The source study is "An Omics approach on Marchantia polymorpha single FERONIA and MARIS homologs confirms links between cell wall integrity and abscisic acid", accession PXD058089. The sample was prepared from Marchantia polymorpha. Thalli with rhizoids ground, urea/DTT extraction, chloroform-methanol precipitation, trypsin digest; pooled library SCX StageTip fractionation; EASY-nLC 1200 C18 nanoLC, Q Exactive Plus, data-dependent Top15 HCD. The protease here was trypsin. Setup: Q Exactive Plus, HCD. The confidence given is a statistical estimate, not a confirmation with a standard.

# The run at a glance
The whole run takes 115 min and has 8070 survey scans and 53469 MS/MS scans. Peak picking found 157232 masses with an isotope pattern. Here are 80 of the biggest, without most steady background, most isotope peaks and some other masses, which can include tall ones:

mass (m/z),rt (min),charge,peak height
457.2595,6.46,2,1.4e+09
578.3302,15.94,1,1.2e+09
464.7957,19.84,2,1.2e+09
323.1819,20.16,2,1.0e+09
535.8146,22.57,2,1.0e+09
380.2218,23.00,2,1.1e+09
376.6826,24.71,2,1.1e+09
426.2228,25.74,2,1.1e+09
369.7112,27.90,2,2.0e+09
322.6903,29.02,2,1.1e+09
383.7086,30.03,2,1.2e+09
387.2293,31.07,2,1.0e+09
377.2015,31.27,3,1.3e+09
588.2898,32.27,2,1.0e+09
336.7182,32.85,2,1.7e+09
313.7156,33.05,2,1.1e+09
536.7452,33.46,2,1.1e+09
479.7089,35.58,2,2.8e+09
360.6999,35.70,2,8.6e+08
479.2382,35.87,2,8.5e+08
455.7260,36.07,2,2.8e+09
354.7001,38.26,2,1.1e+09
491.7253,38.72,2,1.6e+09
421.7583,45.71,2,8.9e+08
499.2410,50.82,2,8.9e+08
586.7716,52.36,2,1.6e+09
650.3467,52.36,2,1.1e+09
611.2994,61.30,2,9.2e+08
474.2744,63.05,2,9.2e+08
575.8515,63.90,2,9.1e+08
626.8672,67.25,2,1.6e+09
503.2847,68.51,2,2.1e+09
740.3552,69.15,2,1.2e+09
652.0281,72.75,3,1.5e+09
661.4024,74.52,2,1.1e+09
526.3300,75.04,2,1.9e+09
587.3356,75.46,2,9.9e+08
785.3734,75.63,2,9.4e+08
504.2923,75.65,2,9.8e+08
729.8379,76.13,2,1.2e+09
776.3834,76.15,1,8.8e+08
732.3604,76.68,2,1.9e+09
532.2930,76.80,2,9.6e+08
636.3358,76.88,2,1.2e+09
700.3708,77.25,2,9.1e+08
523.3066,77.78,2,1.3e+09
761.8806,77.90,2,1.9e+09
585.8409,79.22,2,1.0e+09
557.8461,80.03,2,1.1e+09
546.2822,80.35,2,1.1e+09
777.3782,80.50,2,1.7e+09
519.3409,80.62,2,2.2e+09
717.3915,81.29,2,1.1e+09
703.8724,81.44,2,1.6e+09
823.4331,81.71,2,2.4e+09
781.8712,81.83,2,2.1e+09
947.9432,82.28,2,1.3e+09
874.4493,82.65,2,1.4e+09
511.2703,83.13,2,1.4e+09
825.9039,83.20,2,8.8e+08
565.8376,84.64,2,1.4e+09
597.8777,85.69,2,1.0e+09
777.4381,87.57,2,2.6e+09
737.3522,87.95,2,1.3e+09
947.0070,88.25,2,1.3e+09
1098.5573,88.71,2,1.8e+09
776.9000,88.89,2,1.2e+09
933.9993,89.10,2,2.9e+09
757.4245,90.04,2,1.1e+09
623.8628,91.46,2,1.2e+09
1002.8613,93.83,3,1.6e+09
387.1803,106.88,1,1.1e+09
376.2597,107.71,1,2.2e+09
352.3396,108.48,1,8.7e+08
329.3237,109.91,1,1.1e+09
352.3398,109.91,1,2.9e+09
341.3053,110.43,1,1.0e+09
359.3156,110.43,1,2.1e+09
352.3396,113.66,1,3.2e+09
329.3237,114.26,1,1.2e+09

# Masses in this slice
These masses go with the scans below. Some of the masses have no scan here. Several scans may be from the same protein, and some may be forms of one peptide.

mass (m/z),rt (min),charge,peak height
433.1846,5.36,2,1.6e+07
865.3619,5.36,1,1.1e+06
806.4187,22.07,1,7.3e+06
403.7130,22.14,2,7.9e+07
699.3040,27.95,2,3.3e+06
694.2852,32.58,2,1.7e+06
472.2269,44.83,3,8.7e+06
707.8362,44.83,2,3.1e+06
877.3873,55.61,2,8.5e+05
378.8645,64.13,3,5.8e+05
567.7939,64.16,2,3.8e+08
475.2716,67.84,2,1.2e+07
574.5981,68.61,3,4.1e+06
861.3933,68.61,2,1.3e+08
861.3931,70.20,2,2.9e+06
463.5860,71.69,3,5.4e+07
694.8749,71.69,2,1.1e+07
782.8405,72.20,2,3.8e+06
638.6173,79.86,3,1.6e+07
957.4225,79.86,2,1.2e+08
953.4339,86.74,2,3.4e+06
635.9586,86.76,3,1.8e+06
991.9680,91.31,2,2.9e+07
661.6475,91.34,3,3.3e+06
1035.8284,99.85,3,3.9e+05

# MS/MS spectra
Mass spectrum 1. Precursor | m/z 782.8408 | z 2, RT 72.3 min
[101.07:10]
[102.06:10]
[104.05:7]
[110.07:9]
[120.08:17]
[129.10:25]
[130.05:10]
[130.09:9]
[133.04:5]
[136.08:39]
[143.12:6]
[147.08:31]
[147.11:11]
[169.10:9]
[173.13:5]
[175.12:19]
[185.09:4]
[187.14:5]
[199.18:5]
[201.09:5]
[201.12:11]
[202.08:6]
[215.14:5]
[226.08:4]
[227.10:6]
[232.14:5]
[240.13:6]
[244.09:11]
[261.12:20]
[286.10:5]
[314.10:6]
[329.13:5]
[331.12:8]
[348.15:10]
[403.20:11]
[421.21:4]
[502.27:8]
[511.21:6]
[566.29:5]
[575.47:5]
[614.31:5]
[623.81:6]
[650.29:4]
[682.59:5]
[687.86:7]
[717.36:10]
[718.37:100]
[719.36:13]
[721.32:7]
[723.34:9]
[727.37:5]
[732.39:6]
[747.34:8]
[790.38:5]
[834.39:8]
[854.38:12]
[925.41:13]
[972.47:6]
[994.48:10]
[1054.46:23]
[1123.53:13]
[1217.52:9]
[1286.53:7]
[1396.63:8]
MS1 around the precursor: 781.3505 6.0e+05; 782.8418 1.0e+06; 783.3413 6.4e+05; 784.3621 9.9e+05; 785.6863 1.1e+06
Call: KFNDAFMAEYSNQ
Posterior probability: 99%
Runners-up: none
Source protein: Aminotransferase class I/classII large domain-containing protein (AXG93_4689s1670, A0A176WKI5)
Explained peaks: {"immonium Y": 136.08, "y1": 147.08, "b9": 1054.46, "y2": 261.12, "immonium F": 120.08, "b8": 925.41, "b7": 854.38, "y2-NH3": 244.09, "y1-NH3": 130.05, "immonium E": 102.06, "y3": 348.15, "immonium Q": 101.07, "b10": 1217.52, "b6": 723.34, "y3-NH3": 331.12, "b11-H2O": 1286.53, "immonium M": 104.05, "y4": 511.21}

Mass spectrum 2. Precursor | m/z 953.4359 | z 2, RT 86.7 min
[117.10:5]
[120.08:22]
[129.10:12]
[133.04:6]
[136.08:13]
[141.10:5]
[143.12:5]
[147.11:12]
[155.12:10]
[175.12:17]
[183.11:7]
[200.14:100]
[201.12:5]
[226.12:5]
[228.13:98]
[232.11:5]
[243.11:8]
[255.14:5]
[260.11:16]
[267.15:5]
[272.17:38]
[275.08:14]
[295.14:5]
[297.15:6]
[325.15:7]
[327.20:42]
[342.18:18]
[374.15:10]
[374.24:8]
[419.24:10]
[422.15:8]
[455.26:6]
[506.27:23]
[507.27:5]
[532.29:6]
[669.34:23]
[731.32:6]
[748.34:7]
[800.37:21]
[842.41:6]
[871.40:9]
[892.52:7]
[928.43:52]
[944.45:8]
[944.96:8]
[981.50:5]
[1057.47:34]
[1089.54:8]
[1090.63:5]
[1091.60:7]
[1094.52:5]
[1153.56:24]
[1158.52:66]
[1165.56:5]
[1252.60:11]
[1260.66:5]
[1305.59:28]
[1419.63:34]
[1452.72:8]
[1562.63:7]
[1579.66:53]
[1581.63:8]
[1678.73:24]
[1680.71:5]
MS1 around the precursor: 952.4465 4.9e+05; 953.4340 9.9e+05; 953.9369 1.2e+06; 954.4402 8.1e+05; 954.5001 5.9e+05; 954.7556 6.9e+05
Call: NIVC(+57.02)NFTEGAMYSFPR
Posterior probability: 99%
Runners-up: none
Source protein: Aminotransferase class I/classII large domain-containing protein (AXG93_4689s1670, A0A176WKI5)
Explained peaks: {"a2": 200.14, "b2": 228.13, "y10": 1158.52, "y13": 1579.66, "y8": 928.43, "b3": 327.20, "y2": 272.17, "y12": 1419.63, "y9": 1057.47, "y11": 1305.59, "y14": 1678.73, "y5": 669.34, "y4": 506.27, "immonium F": 120.08, "y6": 800.37, "y1": 175.12, "VC(+57.02) internal": 260.11, "C(+57.02)N internal": 275.08, "immonium Y": 136.08, "y3": 419.24, "VC(+57.02)N internal": 374.15, "y7": 871.40, "C(+57.02)NF internal": 422.15, "y13-NH3": 1562.63, "b6": 748.34, "immonium C(cam)": 133.04, "b6-NH3": 731.32, "VC(+57.02)-CO internal": 232.11, "y2-NH3": 255.14}

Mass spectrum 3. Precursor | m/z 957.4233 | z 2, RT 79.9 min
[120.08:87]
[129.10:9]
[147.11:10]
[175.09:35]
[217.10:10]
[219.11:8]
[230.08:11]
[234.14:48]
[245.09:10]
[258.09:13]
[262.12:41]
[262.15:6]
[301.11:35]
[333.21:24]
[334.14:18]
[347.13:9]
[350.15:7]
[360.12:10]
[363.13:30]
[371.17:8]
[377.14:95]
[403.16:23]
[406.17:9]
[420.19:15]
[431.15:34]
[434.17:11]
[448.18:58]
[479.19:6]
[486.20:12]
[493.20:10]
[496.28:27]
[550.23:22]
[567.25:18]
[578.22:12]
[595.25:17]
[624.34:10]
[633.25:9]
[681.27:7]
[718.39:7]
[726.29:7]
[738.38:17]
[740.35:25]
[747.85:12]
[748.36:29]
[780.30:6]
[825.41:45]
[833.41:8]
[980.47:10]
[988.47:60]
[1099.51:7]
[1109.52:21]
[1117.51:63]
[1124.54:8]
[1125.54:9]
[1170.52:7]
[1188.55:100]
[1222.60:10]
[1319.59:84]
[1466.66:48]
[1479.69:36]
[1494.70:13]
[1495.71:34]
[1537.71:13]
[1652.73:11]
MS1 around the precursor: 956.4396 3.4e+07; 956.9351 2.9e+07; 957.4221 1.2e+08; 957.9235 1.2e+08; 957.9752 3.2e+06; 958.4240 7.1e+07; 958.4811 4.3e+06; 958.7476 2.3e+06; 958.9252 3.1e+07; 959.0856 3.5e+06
Call: FNDAFMAEYSNQYVSK
Posterior probability: 98%
Runners-up: none
Source protein: Aminotransferase class I/classII large domain-containing protein (AXG93_4689s1670, A0A176WKI5)
Explained peaks: {"y10": 1188.55, "b3": 377.14, "immonium F": 120.08, "y11": 1319.59, "y9": 1117.51, "y8": 988.47, "b4": 448.18, "y12": 1466.66, "y2": 234.14, "y7": 825.41, "b2": 262.12, "NDA internal": 301.11, "b4-NH3": 431.15, "y4": 496.28, "y3": 333.21, "DAF internal": 334.14, "a5": 567.25, "b5": 595.25, "y6": 738.38, "a4": 420.19, "y13": 1537.71, "b5-NH3": 578.22, "ND internal": 230.08, "y14": 1652.73, "b2-NH3": 245.09, "y5": 624.34, "y1": 147.11, "b3-NH3": 360.12, "YSNQ internal": 493.20, "NQY internal": 406.17, "y1-H2O": 129.10, "AF internal": 219.11, "y9-H2O": 1099.51, "b6": 726.29, "AFM internal": 350.15, "FMAE internal": 479.19, "b7-NH3": 780.30}

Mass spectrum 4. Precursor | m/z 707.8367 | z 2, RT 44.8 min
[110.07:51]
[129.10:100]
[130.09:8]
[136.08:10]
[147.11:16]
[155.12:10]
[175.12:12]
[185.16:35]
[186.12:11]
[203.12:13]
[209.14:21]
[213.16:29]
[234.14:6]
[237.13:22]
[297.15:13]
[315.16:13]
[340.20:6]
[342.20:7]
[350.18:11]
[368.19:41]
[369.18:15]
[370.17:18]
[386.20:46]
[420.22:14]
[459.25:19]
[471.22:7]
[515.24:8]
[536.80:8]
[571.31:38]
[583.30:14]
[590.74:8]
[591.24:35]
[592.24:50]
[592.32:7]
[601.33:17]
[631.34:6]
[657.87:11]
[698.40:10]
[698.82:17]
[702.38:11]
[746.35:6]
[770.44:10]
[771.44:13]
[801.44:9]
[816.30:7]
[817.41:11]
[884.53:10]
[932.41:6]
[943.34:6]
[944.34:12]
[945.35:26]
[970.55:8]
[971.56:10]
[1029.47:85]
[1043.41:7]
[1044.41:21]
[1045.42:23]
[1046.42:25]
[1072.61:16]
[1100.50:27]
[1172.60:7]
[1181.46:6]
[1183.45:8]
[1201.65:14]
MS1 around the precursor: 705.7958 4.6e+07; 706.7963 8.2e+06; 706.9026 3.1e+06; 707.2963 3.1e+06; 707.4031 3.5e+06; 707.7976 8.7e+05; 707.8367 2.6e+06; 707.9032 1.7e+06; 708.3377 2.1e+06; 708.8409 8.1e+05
Call: EGKAPDAYYC(+57.02)LK
Posterior probability: 99%
Runners-up: none
Source protein: Aminotransferase class I/classII large domain-containing protein (AXG93_4689s1670, A0A176WKI5)
Explained peaks: {"y1-H2O": 129.10, "y8": 1029.47, "b4": 386.20, "b4-H2O": 368.19, "y9": 1100.50, "p-H2O(2+)": 698.82, "y1": 147.11, "b4-NH3": 369.18, "y3": 420.22, "y4": 583.30, "b3-H2O": 297.15, "b3": 315.16, "immonium Y": 136.08, "y8(2+)": 515.24, "y1-NH3": 130.09, "y7": 932.41, "y5": 746.35}
Probable co-eluting peptide: KLEELVATAPQSK, charge 2, m/z 707.40; its peaks: y2 234.14, y4 459.25, y6 631.34, y7 702.38, y8 801.44

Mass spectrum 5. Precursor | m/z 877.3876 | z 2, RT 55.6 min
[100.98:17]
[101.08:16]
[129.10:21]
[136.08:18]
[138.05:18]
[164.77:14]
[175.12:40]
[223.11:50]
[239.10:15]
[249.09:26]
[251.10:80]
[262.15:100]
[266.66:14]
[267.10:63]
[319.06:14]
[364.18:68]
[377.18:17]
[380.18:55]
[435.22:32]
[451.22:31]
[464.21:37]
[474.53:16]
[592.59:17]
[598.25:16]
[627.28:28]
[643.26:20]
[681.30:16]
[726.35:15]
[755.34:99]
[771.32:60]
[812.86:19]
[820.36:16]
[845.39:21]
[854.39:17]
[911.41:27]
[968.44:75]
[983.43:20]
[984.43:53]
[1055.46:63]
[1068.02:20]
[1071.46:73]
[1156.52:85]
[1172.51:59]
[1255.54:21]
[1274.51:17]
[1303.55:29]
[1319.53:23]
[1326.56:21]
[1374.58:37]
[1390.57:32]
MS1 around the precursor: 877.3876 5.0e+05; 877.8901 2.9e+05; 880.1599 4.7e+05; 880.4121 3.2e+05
Call: SYLAM(+31.99)TSGGVGAYSDSR
Posterior probability: 90%
Runners-up: none
Source protein: Aminotransferase class I/classII large domain-containing protein (AXG93_4689s1670, A0A176WKI5)
Explained peaks: {"y2": 262.15, "y7": 755.34, "y12": 1156.52, "b2": 251.10, "y10": 968.44, "b3": 364.18, "y11": 1055.46, "a2": 223.11, "y1": 175.12, "y4": 464.21, "b4": 435.22, "y14": 1390.57, "y5": 627.28, "y9": 911.41, "y13": 1319.53, "immonium Y": 136.08, "y3": 377.18, "y8": 854.39, "b6-H2O": 681.30, "b5": 598.25}

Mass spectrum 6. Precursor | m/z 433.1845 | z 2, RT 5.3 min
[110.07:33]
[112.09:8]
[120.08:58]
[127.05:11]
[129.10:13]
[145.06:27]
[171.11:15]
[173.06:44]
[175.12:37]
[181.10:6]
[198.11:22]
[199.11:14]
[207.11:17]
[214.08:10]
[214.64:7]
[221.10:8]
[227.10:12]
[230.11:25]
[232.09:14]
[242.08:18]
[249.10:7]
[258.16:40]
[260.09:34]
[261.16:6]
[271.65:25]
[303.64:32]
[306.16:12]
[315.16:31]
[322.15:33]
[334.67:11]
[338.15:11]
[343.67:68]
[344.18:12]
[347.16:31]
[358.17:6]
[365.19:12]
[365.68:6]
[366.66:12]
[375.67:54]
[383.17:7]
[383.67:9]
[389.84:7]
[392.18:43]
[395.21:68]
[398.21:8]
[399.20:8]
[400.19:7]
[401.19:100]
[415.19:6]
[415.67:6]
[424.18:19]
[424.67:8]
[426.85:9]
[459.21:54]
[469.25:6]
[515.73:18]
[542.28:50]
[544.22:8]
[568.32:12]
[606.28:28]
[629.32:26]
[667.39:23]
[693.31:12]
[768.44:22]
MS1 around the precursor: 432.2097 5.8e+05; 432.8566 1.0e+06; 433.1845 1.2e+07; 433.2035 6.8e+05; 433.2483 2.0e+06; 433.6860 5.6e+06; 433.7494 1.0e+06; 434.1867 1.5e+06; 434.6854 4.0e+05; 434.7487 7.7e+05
Call: DGSFHM(+15.99)R
Posterior probability: 99%
Runners-up: none
Source protein: Aminotransferase class I/classII large domain-containing protein (AXG93_4689s1670, A0A176WKI5)
Explained peaks: {"p-CH4SO(2+)": 401.19, "y3-CH4SO": 395.21, "y6-CH4SO(2+)": 343.67, "immonium F": 120.08, "y3": 459.21, "y6(2+)": 375.67, "y4-CH4SO": 542.28, "b2": 173.06, "y2-CH4SO": 258.16, "y1": 175.12, "b3": 260.09, "y2": 322.15, "immonium H": 110.07, "y4(2+)": 303.64, "y5(2+)": 347.16, "y5-CH4SO(2+)": 315.16, "y4": 606.28, "a2": 145.06, "y5-CH4SO": 629.32, "y4-CH4SO(2+)": 271.65, "p-H2O(2+)": 424.18, "b3-H2O": 242.08, "a3": 232.09, "y5": 693.31, "y6-H2O(2+)": 366.66, "y5-H2O(2+)": 338.15, "p-NH3(2+)": 424.67, "b5": 544.22, "immonium R-NH3": 112.09}

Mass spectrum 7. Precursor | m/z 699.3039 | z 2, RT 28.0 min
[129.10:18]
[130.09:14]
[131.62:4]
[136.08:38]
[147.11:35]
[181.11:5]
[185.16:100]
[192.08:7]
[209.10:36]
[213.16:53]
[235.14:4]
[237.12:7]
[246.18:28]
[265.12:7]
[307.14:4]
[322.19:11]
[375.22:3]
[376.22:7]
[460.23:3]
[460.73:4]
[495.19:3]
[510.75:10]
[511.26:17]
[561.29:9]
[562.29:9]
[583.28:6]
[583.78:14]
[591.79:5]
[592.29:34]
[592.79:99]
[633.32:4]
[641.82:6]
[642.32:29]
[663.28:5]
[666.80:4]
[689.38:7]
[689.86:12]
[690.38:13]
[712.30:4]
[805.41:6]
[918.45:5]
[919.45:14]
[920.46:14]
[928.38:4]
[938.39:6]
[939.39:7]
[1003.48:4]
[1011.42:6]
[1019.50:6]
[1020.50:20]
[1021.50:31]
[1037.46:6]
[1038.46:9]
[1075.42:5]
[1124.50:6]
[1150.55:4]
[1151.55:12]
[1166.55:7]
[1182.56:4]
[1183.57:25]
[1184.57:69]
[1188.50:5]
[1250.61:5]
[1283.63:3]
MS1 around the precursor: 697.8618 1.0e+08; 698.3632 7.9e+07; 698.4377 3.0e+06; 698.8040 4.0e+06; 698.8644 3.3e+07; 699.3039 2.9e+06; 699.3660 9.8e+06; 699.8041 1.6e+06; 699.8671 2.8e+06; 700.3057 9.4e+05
Call: AHIM(+15.99)TDGFNSC(+57.02)K selected as M+1
Posterior probability: 90%
Runners-up: none
Source protein: Aminotransferase class I/classII large domain-containing protein (AXG93_4689s1670, A0A176WKI5)
Explained peaks: {"b2": 209.10, "y1": 147.11, "y1-H2O": 129.10, "y1-NH3": 130.09, "b3": 322.19, "y9-CH4SO": 1011.42, "y10-CH4SO": 1124.50, "y11(2+)": 663.28, "y10": 1188.50, "y9": 1075.42, "a2": 181.11, "y6": 712.30, "y8": 928.38, "p-CH4SO(2+)": 666.80, "y2": 307.14}

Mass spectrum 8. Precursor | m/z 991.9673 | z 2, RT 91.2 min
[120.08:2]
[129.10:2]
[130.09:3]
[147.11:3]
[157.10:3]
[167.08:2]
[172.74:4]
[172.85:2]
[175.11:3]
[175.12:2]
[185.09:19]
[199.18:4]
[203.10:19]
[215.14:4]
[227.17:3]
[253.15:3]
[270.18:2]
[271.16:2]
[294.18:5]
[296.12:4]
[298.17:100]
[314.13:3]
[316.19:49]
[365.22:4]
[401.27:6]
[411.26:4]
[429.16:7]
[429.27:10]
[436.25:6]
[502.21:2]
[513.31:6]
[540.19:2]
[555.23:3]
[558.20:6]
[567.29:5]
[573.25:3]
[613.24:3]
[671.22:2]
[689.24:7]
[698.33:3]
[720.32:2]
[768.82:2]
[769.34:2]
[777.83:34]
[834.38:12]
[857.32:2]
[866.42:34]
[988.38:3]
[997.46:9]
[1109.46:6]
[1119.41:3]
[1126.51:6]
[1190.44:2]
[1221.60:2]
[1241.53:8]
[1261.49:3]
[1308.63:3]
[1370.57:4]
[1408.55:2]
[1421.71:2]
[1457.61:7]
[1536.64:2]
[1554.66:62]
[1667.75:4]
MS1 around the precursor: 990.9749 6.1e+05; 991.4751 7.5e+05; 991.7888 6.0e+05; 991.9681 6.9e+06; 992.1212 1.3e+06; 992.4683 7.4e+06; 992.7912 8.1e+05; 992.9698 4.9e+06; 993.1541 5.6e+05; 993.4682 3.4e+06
Call: TTILPSEDEMPAMMAAFK
Posterior probability: 99%
Runners-up: none
Source protein: Aminotransferase class I/classII large domain-containing protein (AXG93_4689s1670, A0A176WKI5)
Explained peaks: {"b3-H2O": 298.17, "y14": 1554.66, "b3": 316.19, "y8": 866.42, "y14(2+)": 777.83, "b2-H2O": 185.09, "b2": 203.10, "y15(2+)": 834.38, "b4": 429.27, "y9": 997.46, "y11": 1241.53, "PSED internal": 429.16, "y13": 1457.61, "PSEDEM internal": 689.24, "a4": 401.27, "PSEDE internal": 558.20, "y10": 1126.51, "y4": 436.25, "y2": 294.18, "y5": 567.29, "y12": 1370.57, "IL-CO internal": 199.18, "y3": 365.22, "b4-H2O": 411.26, "TI internal": 215.14, "PSE-H2O internal": 296.12, "y15": 1667.75, "y1": 147.11, "PAMMAA internal": 573.25, "y6": 698.33, "PSE internal": 314.13, "a2": 175.11, "y1-NH3": 130.09, "IL internal": 227.17, "immonium F": 120.08, "y1-H2O": 129.10, "y14-H2O(2+)": 768.82, "y14-H2O": 1536.64, "PAMMA internal": 502.21}

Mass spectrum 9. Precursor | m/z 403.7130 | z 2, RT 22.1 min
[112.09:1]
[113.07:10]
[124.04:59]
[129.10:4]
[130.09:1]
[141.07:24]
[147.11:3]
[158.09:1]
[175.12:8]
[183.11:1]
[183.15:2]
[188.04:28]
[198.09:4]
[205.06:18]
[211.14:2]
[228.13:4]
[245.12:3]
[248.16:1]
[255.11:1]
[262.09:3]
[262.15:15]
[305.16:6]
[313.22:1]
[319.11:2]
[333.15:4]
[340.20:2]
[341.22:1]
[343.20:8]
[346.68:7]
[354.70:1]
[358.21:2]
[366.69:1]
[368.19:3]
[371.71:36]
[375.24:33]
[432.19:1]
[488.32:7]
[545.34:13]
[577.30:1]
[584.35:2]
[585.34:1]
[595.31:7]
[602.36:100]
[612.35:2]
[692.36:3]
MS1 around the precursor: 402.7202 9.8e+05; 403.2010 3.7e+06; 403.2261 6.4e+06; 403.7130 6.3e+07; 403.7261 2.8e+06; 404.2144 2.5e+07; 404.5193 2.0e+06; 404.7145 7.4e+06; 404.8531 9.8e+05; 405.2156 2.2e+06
Call: GM(+15.99)GGIISR
Posterior probability: 99%
Runners-up: none
Source protein: Aminotransferase class I/classII large domain-containing protein (AXG93_4689s1670, A0A176WKI5)
Explained peaks: {"y6": 602.36, "p-CH4SO(2+)": 371.71, "y3": 375.24, "b2-CH4SO": 141.07, "b2": 205.06, "y2": 262.15, "y5": 545.34, "y1": 175.12, "y4": 488.32, "GGI internal": 228.13, "b3-CH4SO": 198.09, "b5-CH4SO": 368.19, "y2-NH3": 245.12, "b3": 262.09, "b4": 319.11, "y3-NH3": 358.21, "y6-H2O": 584.35, "y6-NH3": 585.34, "y1-NH3": 158.09, "immonium R-NH3": 112.09, "b4-CH4SO": 255.11, "b5": 432.19, "y7-NH3(2+)": 366.69, "GGII internal": 341.22}

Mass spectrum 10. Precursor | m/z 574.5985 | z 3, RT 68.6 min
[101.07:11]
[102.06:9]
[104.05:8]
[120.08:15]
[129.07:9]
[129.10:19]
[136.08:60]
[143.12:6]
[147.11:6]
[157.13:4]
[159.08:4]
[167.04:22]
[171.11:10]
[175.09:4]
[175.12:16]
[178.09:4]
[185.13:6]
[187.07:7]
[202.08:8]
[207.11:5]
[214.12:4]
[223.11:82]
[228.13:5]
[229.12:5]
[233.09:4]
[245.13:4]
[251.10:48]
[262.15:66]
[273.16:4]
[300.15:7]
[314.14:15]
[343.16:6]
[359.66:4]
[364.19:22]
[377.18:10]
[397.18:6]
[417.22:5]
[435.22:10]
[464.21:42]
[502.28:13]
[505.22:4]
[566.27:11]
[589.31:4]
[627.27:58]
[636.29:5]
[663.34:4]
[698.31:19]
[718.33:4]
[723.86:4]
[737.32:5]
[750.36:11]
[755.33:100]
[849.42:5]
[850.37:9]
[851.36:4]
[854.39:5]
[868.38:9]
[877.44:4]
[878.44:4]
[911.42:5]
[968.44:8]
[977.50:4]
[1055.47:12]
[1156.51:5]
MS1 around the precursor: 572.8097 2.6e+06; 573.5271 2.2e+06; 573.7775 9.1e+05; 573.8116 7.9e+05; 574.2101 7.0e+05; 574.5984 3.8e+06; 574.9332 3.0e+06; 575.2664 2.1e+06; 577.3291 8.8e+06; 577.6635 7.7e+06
Against scan 5, this peptide measures about 31.99 Da lighter. Shared peaks include that scan's y4, y5, y7, y8, y9, y10, y11 and y12.
Call: SYLAMTSGGVGAYSDSR
Posterior probability: 99%
Runners-up: none
Source protein: Aminotransferase class I/classII large domain-containing protein (AXG93_4689s1670, A0A176WKI5)
Explained peaks: {"y7": 755.33, "a2": 223.11, "y2": 262.15, "immonium Y": 136.08, "y5": 627.27, "b2": 251.10, "y4": 464.21, "b3": 364.19, "y6": 698.31, "y1": 175.12, "y5(2+)": 314.14, "y11": 1055.47, "GA-CO internal": 101.07, "b4": 435.22, "y3": 377.18, "GA internal": 129.07, "b9-H2O": 850.37, "b9": 868.38, "y10": 968.44, "immonium M": 104.05, "SGG internal": 202.08, "LA internal": 185.13, "y8": 854.39, "y9": 911.42, "VGA internal": 228.13, "y12": 1156.51, "b4-H2O": 417.22, "y7-H2O": 737.32, "LA-CO internal": 157.13, "b2-H2O": 233.09, "y2-NH3": 245.13, "GGV internal": 214.12}

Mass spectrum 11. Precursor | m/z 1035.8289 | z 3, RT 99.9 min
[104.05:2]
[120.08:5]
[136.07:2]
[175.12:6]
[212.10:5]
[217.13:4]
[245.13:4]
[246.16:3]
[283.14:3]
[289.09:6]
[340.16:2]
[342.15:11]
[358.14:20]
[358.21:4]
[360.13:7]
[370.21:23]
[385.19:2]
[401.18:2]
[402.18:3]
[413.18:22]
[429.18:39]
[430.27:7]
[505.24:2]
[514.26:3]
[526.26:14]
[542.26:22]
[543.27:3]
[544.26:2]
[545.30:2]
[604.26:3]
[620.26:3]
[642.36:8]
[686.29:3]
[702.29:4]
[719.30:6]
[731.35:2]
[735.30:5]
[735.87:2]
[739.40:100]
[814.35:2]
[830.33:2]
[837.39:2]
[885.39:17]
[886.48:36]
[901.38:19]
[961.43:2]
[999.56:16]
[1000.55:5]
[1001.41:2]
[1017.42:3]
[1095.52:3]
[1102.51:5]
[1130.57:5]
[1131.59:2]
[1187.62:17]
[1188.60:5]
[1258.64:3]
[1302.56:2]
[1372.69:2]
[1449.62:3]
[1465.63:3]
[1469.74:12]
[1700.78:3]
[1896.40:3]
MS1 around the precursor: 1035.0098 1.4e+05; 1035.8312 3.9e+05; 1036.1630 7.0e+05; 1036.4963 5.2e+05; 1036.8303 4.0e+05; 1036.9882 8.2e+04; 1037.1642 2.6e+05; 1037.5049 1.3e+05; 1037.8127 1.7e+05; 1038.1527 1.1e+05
Call: QVMALC(+57.02)QAPFLM(+15.99)DDPNAGMLFPPDAIAR
Posterior probability: 90%
Runners-up: none
Source protein: Aminotransferase class I/classII large domain-containing protein (AXG93_4689s1670, A0A176WKI5)
Explained peaks: {"y7": 739.40, "y8": 886.48, "y7(2+)": 370.21, "b4-NH3": 413.18, "b8-NH3": 885.39, "y11": 1187.62, "y9": 999.56, "b5-NH3": 526.26, "y14": 1469.74, "b3-NH3": 342.15, "y6": 642.36, "y4": 430.27, "C(+57.02)QA internal": 360.13, "y1": 175.12, "C(+57.02)Q internal": 289.09, "PN internal": 212.10, "PFLM(+15.99)DD internal": 735.30, "y20(2+)": 1102.51, "immonium F": 120.08, "PF internal": 245.13, "PF-CO internal": 217.13, "PFL internal": 358.21, "y2": 246.16, "LC(+57.02)Q internal": 402.18, "PNA internal": 283.14, "y12": 1258.64, "b6-NH3": 686.29, "b7-NH3": 814.35, "PNAG internal": 340.16, "y13": 1372.69, "immonium M": 104.05, "PFLM(+15.99) internal": 505.24, "y5": 545.30}

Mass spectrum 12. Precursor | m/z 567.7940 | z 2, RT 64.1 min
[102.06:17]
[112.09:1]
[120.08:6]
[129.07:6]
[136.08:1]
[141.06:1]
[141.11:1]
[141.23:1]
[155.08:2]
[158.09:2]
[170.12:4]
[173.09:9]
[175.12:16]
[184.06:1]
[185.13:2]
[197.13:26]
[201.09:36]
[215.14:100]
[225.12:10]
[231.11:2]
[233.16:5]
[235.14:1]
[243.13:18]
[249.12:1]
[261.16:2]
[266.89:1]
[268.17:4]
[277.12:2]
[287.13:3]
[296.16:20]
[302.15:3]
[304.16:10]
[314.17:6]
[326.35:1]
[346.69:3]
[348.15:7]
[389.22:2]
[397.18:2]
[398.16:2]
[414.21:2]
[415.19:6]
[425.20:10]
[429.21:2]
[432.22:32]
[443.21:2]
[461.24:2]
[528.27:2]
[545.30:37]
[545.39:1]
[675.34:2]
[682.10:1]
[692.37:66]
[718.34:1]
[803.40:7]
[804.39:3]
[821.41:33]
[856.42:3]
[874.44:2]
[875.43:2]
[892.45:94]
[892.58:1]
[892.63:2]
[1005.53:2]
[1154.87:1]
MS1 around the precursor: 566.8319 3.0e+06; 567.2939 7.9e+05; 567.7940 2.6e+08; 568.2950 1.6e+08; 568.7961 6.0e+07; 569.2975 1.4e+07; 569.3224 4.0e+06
Call: EIAEFIQER
Posterior probability: 99%
Runners-up: none
Source protein: Aminotransferase class I/classII large domain-containing protein (AXG93_4689s1670, A0A176WKI5)
Explained peaks: {"a2": 215.14, "y7": 892.45, "y5": 692.37, "y4": 545.30, "AE internal": 201.09, "y6": 821.41, "y3": 432.22, "b3-H2O": 296.16, "b2": 243.13, "a1": 102.06, "y1": 175.12, "b2-H2O": 225.12, "b4-H2O": 425.20, "y2": 304.16, "AE-CO internal": 173.09, "AEF internal": 348.15, "y6-H2O": 803.40, "y3-NH3": 415.19, "immonium F": 120.08, "b3": 314.17, "FI-CO internal": 233.16, "y6-NH3": 804.39, "y5(2+)": 346.69, "y2-NH3": 287.13, "y3-H2O": 414.21, "y5-NH3": 675.34, "IAEF internal": 461.24, "EF internal": 277.12, "y4-NH3": 528.27, "b4": 443.21, "y7-NH3": 875.43, "y8": 1005.53, "y7-H2O": 874.44, "y1-NH3": 158.09, "IA internal": 185.13, "FIQ internal": 389.22, "FI internal": 261.16, "EF-CO internal": 249.12, "immonium R-NH3": 112.09}

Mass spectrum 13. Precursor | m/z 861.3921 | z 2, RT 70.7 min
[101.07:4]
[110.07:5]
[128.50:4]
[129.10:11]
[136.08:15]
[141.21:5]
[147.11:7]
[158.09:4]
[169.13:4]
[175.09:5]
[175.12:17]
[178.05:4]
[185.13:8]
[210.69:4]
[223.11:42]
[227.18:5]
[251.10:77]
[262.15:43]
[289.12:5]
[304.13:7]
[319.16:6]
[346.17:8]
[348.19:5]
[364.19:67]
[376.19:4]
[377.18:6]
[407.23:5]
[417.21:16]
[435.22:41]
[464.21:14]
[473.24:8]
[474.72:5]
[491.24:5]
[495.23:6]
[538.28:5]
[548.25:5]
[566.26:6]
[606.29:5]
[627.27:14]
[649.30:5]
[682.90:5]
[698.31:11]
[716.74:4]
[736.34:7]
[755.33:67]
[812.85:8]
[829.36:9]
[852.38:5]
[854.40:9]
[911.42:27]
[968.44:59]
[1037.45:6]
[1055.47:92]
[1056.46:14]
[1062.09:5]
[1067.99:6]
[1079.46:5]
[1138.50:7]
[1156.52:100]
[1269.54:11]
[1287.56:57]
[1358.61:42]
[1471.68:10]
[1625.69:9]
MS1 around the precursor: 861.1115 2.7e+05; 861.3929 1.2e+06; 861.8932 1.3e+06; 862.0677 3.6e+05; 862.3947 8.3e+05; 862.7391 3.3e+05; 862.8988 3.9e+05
The same neutral mass as scan 10, at another charge, but 2 min later. Shared peaks include scan 10's y5, y6, y7, y8, y9, y10, y11 and y12.
Call: SYLAMTSGGVGAYSDSR
Posterior probability: 99%
Runners-up: none
Source protein: Aminotransferase class I/classII large domain-containing protein (AXG93_4689s1670, A0A176WKI5)
Explained peaks: {"y12": 1156.52, "y11": 1055.47, "b2": 251.10, "b3": 364.19, "y7": 755.33, "y10": 968.44, "y13": 1287.56, "y2": 262.15, "a2": 223.11, "y14": 1358.61, "b4": 435.22, "y9": 911.42, "y1": 175.12, "b4-H2O": 417.21, "immonium Y": 136.08, "y5": 627.27, "y4": 464.21, "y6": 698.31, "y13-H2O": 1269.54, "y15": 1471.68, "y8": 854.40, "b3-H2O": 346.17, "LA internal": 185.13, "y15(2+)": 736.34, "AMT internal": 304.13, "y11-H2O": 1037.45, "y3": 377.18, "b5": 566.26, "YLA internal": 348.19, "p-H2O(2+)": 852.38, "b6-H2O": 649.30, "b5-H2O": 548.25, "a4": 407.23, "y1-NH3": 158.09}

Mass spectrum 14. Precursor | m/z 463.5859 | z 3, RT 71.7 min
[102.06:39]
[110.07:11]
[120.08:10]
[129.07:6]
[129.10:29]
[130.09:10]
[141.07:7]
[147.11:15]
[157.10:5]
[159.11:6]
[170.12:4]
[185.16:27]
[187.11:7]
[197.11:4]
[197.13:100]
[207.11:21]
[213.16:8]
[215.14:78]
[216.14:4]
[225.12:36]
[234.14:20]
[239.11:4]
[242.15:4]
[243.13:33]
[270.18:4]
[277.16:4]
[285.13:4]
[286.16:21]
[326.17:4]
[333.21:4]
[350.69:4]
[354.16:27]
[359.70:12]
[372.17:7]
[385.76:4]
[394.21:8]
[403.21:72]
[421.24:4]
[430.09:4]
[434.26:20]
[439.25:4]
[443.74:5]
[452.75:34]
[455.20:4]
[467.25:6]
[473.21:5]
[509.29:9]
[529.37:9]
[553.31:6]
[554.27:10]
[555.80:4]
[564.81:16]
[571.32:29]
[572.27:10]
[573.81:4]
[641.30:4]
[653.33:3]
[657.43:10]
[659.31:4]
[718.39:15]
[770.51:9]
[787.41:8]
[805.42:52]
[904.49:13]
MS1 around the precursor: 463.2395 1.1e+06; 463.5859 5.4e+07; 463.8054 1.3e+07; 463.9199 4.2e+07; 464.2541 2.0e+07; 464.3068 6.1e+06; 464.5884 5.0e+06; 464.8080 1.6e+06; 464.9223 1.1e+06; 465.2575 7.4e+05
Call: ELELVSFHTVSK
Posterior probability: 99%
Runners-up: none
Source protein: Aminotransferase class I/classII large domain-containing protein (AXG93_4689s1670, A0A176WKI5)
Explained peaks: {"a2": 215.14, "y7(2+)": 403.21, "y7": 805.42, "a1": 102.06, "b2-H2O": 225.12, "y8(2+)": 452.75, "b2": 243.13, "y1-H2O": 129.10, "y5": 571.32, "LV-CO internal": 185.16, "b3-H2O": 354.16, "y5(2+)": 286.16, "y2": 234.14, "y4": 434.26, "y10-H2O(2+)": 564.81, "y6": 718.39, "y1": 147.11, "y8": 904.49, "y6(2+)": 359.70, "immonium H": 110.07, "immonium F": 120.08, "y1-NH3": 130.09, "y9(2+)": 509.29, "y7-H2O(2+)": 394.21, "y7-H2O": 787.41, "LV internal": 213.16, "SFH internal": 372.17, "VS internal": 187.11, "y5-H2O": 553.31, "VS-CO internal": 159.11, "b4-H2O": 467.25, "SFHT internal": 473.21, "y8-H2O(2+)": 443.74, "y3": 333.21, "FH internal": 285.13, "y10(2+)": 573.81, "HT internal": 239.11, "y6-H2O(2+)": 350.69, "y2-H2O": 216.14, "y5-H2O(2+)": 277.16}
Probable co-eluting peptide: GVLQVVAIK, charge 2, m/z 463.81; its peaks: b2 157.10, b3 270.18, y5 529.37, y6 657.43, y7 770.51

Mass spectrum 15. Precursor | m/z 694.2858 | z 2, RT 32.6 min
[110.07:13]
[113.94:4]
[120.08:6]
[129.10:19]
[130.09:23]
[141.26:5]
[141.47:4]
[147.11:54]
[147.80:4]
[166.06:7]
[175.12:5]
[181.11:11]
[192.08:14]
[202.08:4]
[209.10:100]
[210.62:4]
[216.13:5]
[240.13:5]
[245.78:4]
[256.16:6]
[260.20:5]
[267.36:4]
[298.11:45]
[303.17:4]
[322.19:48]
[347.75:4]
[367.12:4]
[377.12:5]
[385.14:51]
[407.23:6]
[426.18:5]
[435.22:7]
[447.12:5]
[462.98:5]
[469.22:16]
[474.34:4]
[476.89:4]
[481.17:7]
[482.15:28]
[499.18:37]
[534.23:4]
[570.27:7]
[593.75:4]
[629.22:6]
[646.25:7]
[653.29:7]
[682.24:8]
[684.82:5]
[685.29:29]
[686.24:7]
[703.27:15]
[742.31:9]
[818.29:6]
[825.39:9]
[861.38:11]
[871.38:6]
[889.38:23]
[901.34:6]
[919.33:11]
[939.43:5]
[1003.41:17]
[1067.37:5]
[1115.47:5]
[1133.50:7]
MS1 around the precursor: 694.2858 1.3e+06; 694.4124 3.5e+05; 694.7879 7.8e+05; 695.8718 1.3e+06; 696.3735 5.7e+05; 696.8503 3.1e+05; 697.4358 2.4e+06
Call: AHIM(+15.99)TDGFNSC(+47.98)K
Posterior probability: 90%
Runners-up: none
Source protein: Aminotransferase class I/classII large domain-containing protein (AXG93_4689s1670, A0A176WKI5)
Explained peaks: {"b2": 209.10, "y1": 147.11, "y3": 385.14, "b3": 322.19, "y2": 298.11, "y4": 499.18, "b6": 685.29, "y4-NH3": 482.15, "y1-NH3": 130.09, "b8": 889.38, "y1-H2O": 129.10, "b9": 1003.41, "b4": 469.22, "y6": 703.27, "immonium H": 110.07, "a8": 861.38, "y8": 919.33, "a2": 181.11, "b8-CH4SO": 825.39, "b7": 742.31, "y5": 646.25, "y4-H2O": 481.17, "b5": 570.27, "y6-NH3": 686.24, "b8-H2O": 871.38, "immonium F": 120.08, "y7": 818.29, "y8-H2O": 901.34, "y5-NH3": 629.22, "b9-CH4SO": 939.43, "y10-CH4SO": 1115.47, "NS internal": 202.08, "y3-H2O": 367.12}

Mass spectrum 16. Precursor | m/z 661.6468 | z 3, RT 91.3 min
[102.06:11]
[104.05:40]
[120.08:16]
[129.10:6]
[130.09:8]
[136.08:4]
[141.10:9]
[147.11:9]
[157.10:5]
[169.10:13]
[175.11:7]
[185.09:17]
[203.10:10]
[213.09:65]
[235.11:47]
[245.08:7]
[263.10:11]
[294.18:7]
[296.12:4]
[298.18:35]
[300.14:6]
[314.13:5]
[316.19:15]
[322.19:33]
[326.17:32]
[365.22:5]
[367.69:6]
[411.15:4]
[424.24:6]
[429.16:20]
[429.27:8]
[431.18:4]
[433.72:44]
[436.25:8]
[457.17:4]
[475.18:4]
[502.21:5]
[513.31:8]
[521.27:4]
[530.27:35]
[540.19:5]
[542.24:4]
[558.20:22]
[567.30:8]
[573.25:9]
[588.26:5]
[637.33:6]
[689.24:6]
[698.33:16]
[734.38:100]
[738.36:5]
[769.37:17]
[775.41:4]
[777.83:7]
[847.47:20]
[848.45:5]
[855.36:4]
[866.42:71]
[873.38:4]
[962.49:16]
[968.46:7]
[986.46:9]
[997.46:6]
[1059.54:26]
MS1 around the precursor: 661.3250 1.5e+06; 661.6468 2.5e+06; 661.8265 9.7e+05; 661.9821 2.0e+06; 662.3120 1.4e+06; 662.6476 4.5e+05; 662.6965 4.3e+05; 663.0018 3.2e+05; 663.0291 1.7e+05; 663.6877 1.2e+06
Same neutral mass as scan 8, at another charge and at about the same time. The peaks in common include that scan's y2, y3, y4, y5, y6, y8, y9 and y14(2+).
Call: TTILPSEDEMPAMMAAFK
Posterior probability: 99%
Runners-up: none
Source protein: Aminotransferase class I/classII large domain-containing protein (AXG93_4689s1670, A0A176WKI5)
Explained peaks: {"y8": 866.42, "y8(2+)": 433.72, "immonium M": 104.05, "b3-H2O": 298.18, "PSEDE internal": 558.20, "PSED internal": 429.16, "b2-H2O": 185.09, "y7": 769.37, "immonium F": 120.08, "y6": 698.33, "b3": 316.19, "immonium E": 102.06, "b2": 203.10, "PAMMAA internal": 573.25, "b9": 986.46, "y1": 147.11, "y5": 567.30, "y4": 436.25, "b4": 429.27, "y1-NH3": 130.09, "y2": 294.18, "y14(2+)": 777.83, "a2": 175.11, "y1-H2O": 129.10, "y9": 997.46, "MPA internal": 300.14, "PSEDEM internal": 689.24, "y3": 365.22, "PSE internal": 314.13, "PAMMA internal": 502.21, "MPAM internal": 431.18, "PSE-H2O internal": 296.12}

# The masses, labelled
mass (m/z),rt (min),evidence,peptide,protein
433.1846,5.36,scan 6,DGSFHM(+15.99)R,Aminotransferase class I/classII large domain-containing protein (A0A176WKI5)
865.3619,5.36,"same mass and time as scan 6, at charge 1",DGSFHM(+15.99)R,Aminotransferase class I/classII large domain-containing protein (A0A176WKI5)
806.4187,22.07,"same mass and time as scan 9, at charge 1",GM(+15.99)GGIISR,Aminotransferase class I/classII large domain-containing protein (A0A176WKI5)
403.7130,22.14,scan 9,GM(+15.99)GGIISR,Aminotransferase class I/classII large domain-containing protein (A0A176WKI5)
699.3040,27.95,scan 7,AHIM(+15.99)TDGFNSC(+57.02)K selected as M+1,Aminotransferase class I/classII large domain-containing protein (A0A176WKI5)
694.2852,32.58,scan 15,AHIM(+15.99)TDGFNSC(+47.98)K,Aminotransferase class I/classII large domain-containing protein (A0A176WKI5)
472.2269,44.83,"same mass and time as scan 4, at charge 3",EGKAPDAYYC(+57.02)LK,Aminotransferase class I/classII large domain-containing protein (A0A176WKI5)
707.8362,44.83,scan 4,EGKAPDAYYC(+57.02)LK,Aminotransferase class I/classII large domain-containing protein (A0A176WKI5)
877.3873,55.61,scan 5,SYLAM(+31.99)TSGGVGAYSDSR,Aminotransferase class I/classII large domain-containing protein (A0A176WKI5)
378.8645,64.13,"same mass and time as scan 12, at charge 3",EIAEFIQER,Aminotransferase class I/classII large domain-containing protein (A0A176WKI5)
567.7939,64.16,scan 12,EIAEFIQER,Aminotransferase class I/classII large domain-containing protein (A0A176WKI5)
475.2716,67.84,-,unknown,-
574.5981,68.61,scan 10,SYLAMTSGGVGAYSDSR,Aminotransferase class I/classII large domain-containing protein (A0A176WKI5)
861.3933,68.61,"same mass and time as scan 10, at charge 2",SYLAMTSGGVGAYSDSR,Aminotransferase class I/classII large domain-containing protein (A0A176WKI5)
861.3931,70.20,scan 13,SYLAMTSGGVGAYSDSR,Aminotransferase class I/classII large domain-containing protein (A0A176WKI5)
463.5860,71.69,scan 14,ELELVSFHTVSK,Aminotransferase class I/classII large domain-containing protein (A0A176WKI5)
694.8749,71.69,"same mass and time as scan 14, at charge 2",ELELVSFHTVSK,Aminotransferase class I/classII large domain-containing protein (A0A176WKI5)
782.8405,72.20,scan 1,KFNDAFMAEYSNQ,Aminotransferase class I/classII large domain-containing protein (A0A176WKI5)
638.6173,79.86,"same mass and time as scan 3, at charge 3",FNDAFMAEYSNQYVSK,Aminotransferase class I/classII large domain-containing protein (A0A176WKI5)
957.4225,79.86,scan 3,FNDAFMAEYSNQYVSK,Aminotransferase class I/classII large domain-containing protein (A0A176WKI5)
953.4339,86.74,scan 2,NIVC(+57.02)NFTEGAMYSFPR,Aminotransferase class I/classII large domain-containing protein (A0A176WKI5)
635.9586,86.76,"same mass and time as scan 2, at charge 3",NIVC(+57.02)NFTEGAMYSFPR,Aminotransferase class I/classII large domain-containing protein (A0A176WKI5)
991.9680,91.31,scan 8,TTILPSEDEMPAMMAAFK,Aminotransferase class I/classII large domain-containing protein (A0A176WKI5)
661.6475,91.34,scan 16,TTILPSEDEMPAMMAAFK,Aminotransferase class I/classII large domain-containing protein (A0A176WKI5)
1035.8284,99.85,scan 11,QVMALC(+57.02)QAPFLM(+15.99)DDPNAGMLFPPDAIAR,Aminotransferase class I/classII large domain-containing protein (A0A176WKI5)

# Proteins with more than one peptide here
- Scans 1, 2, 3, 4, 5, 6, 7, 8, 9, 10, 11, 12, 13, 14, 15 and 16: 12 peptides of Aminotransferase class I/classII large domain-containing protein (AXG93_4689s1670, A0A176WKI5). These scans cover residues 62-89, 92-108, 116-124, 273-292, 368-395, 409-420 and 439-480 of its 481 residues.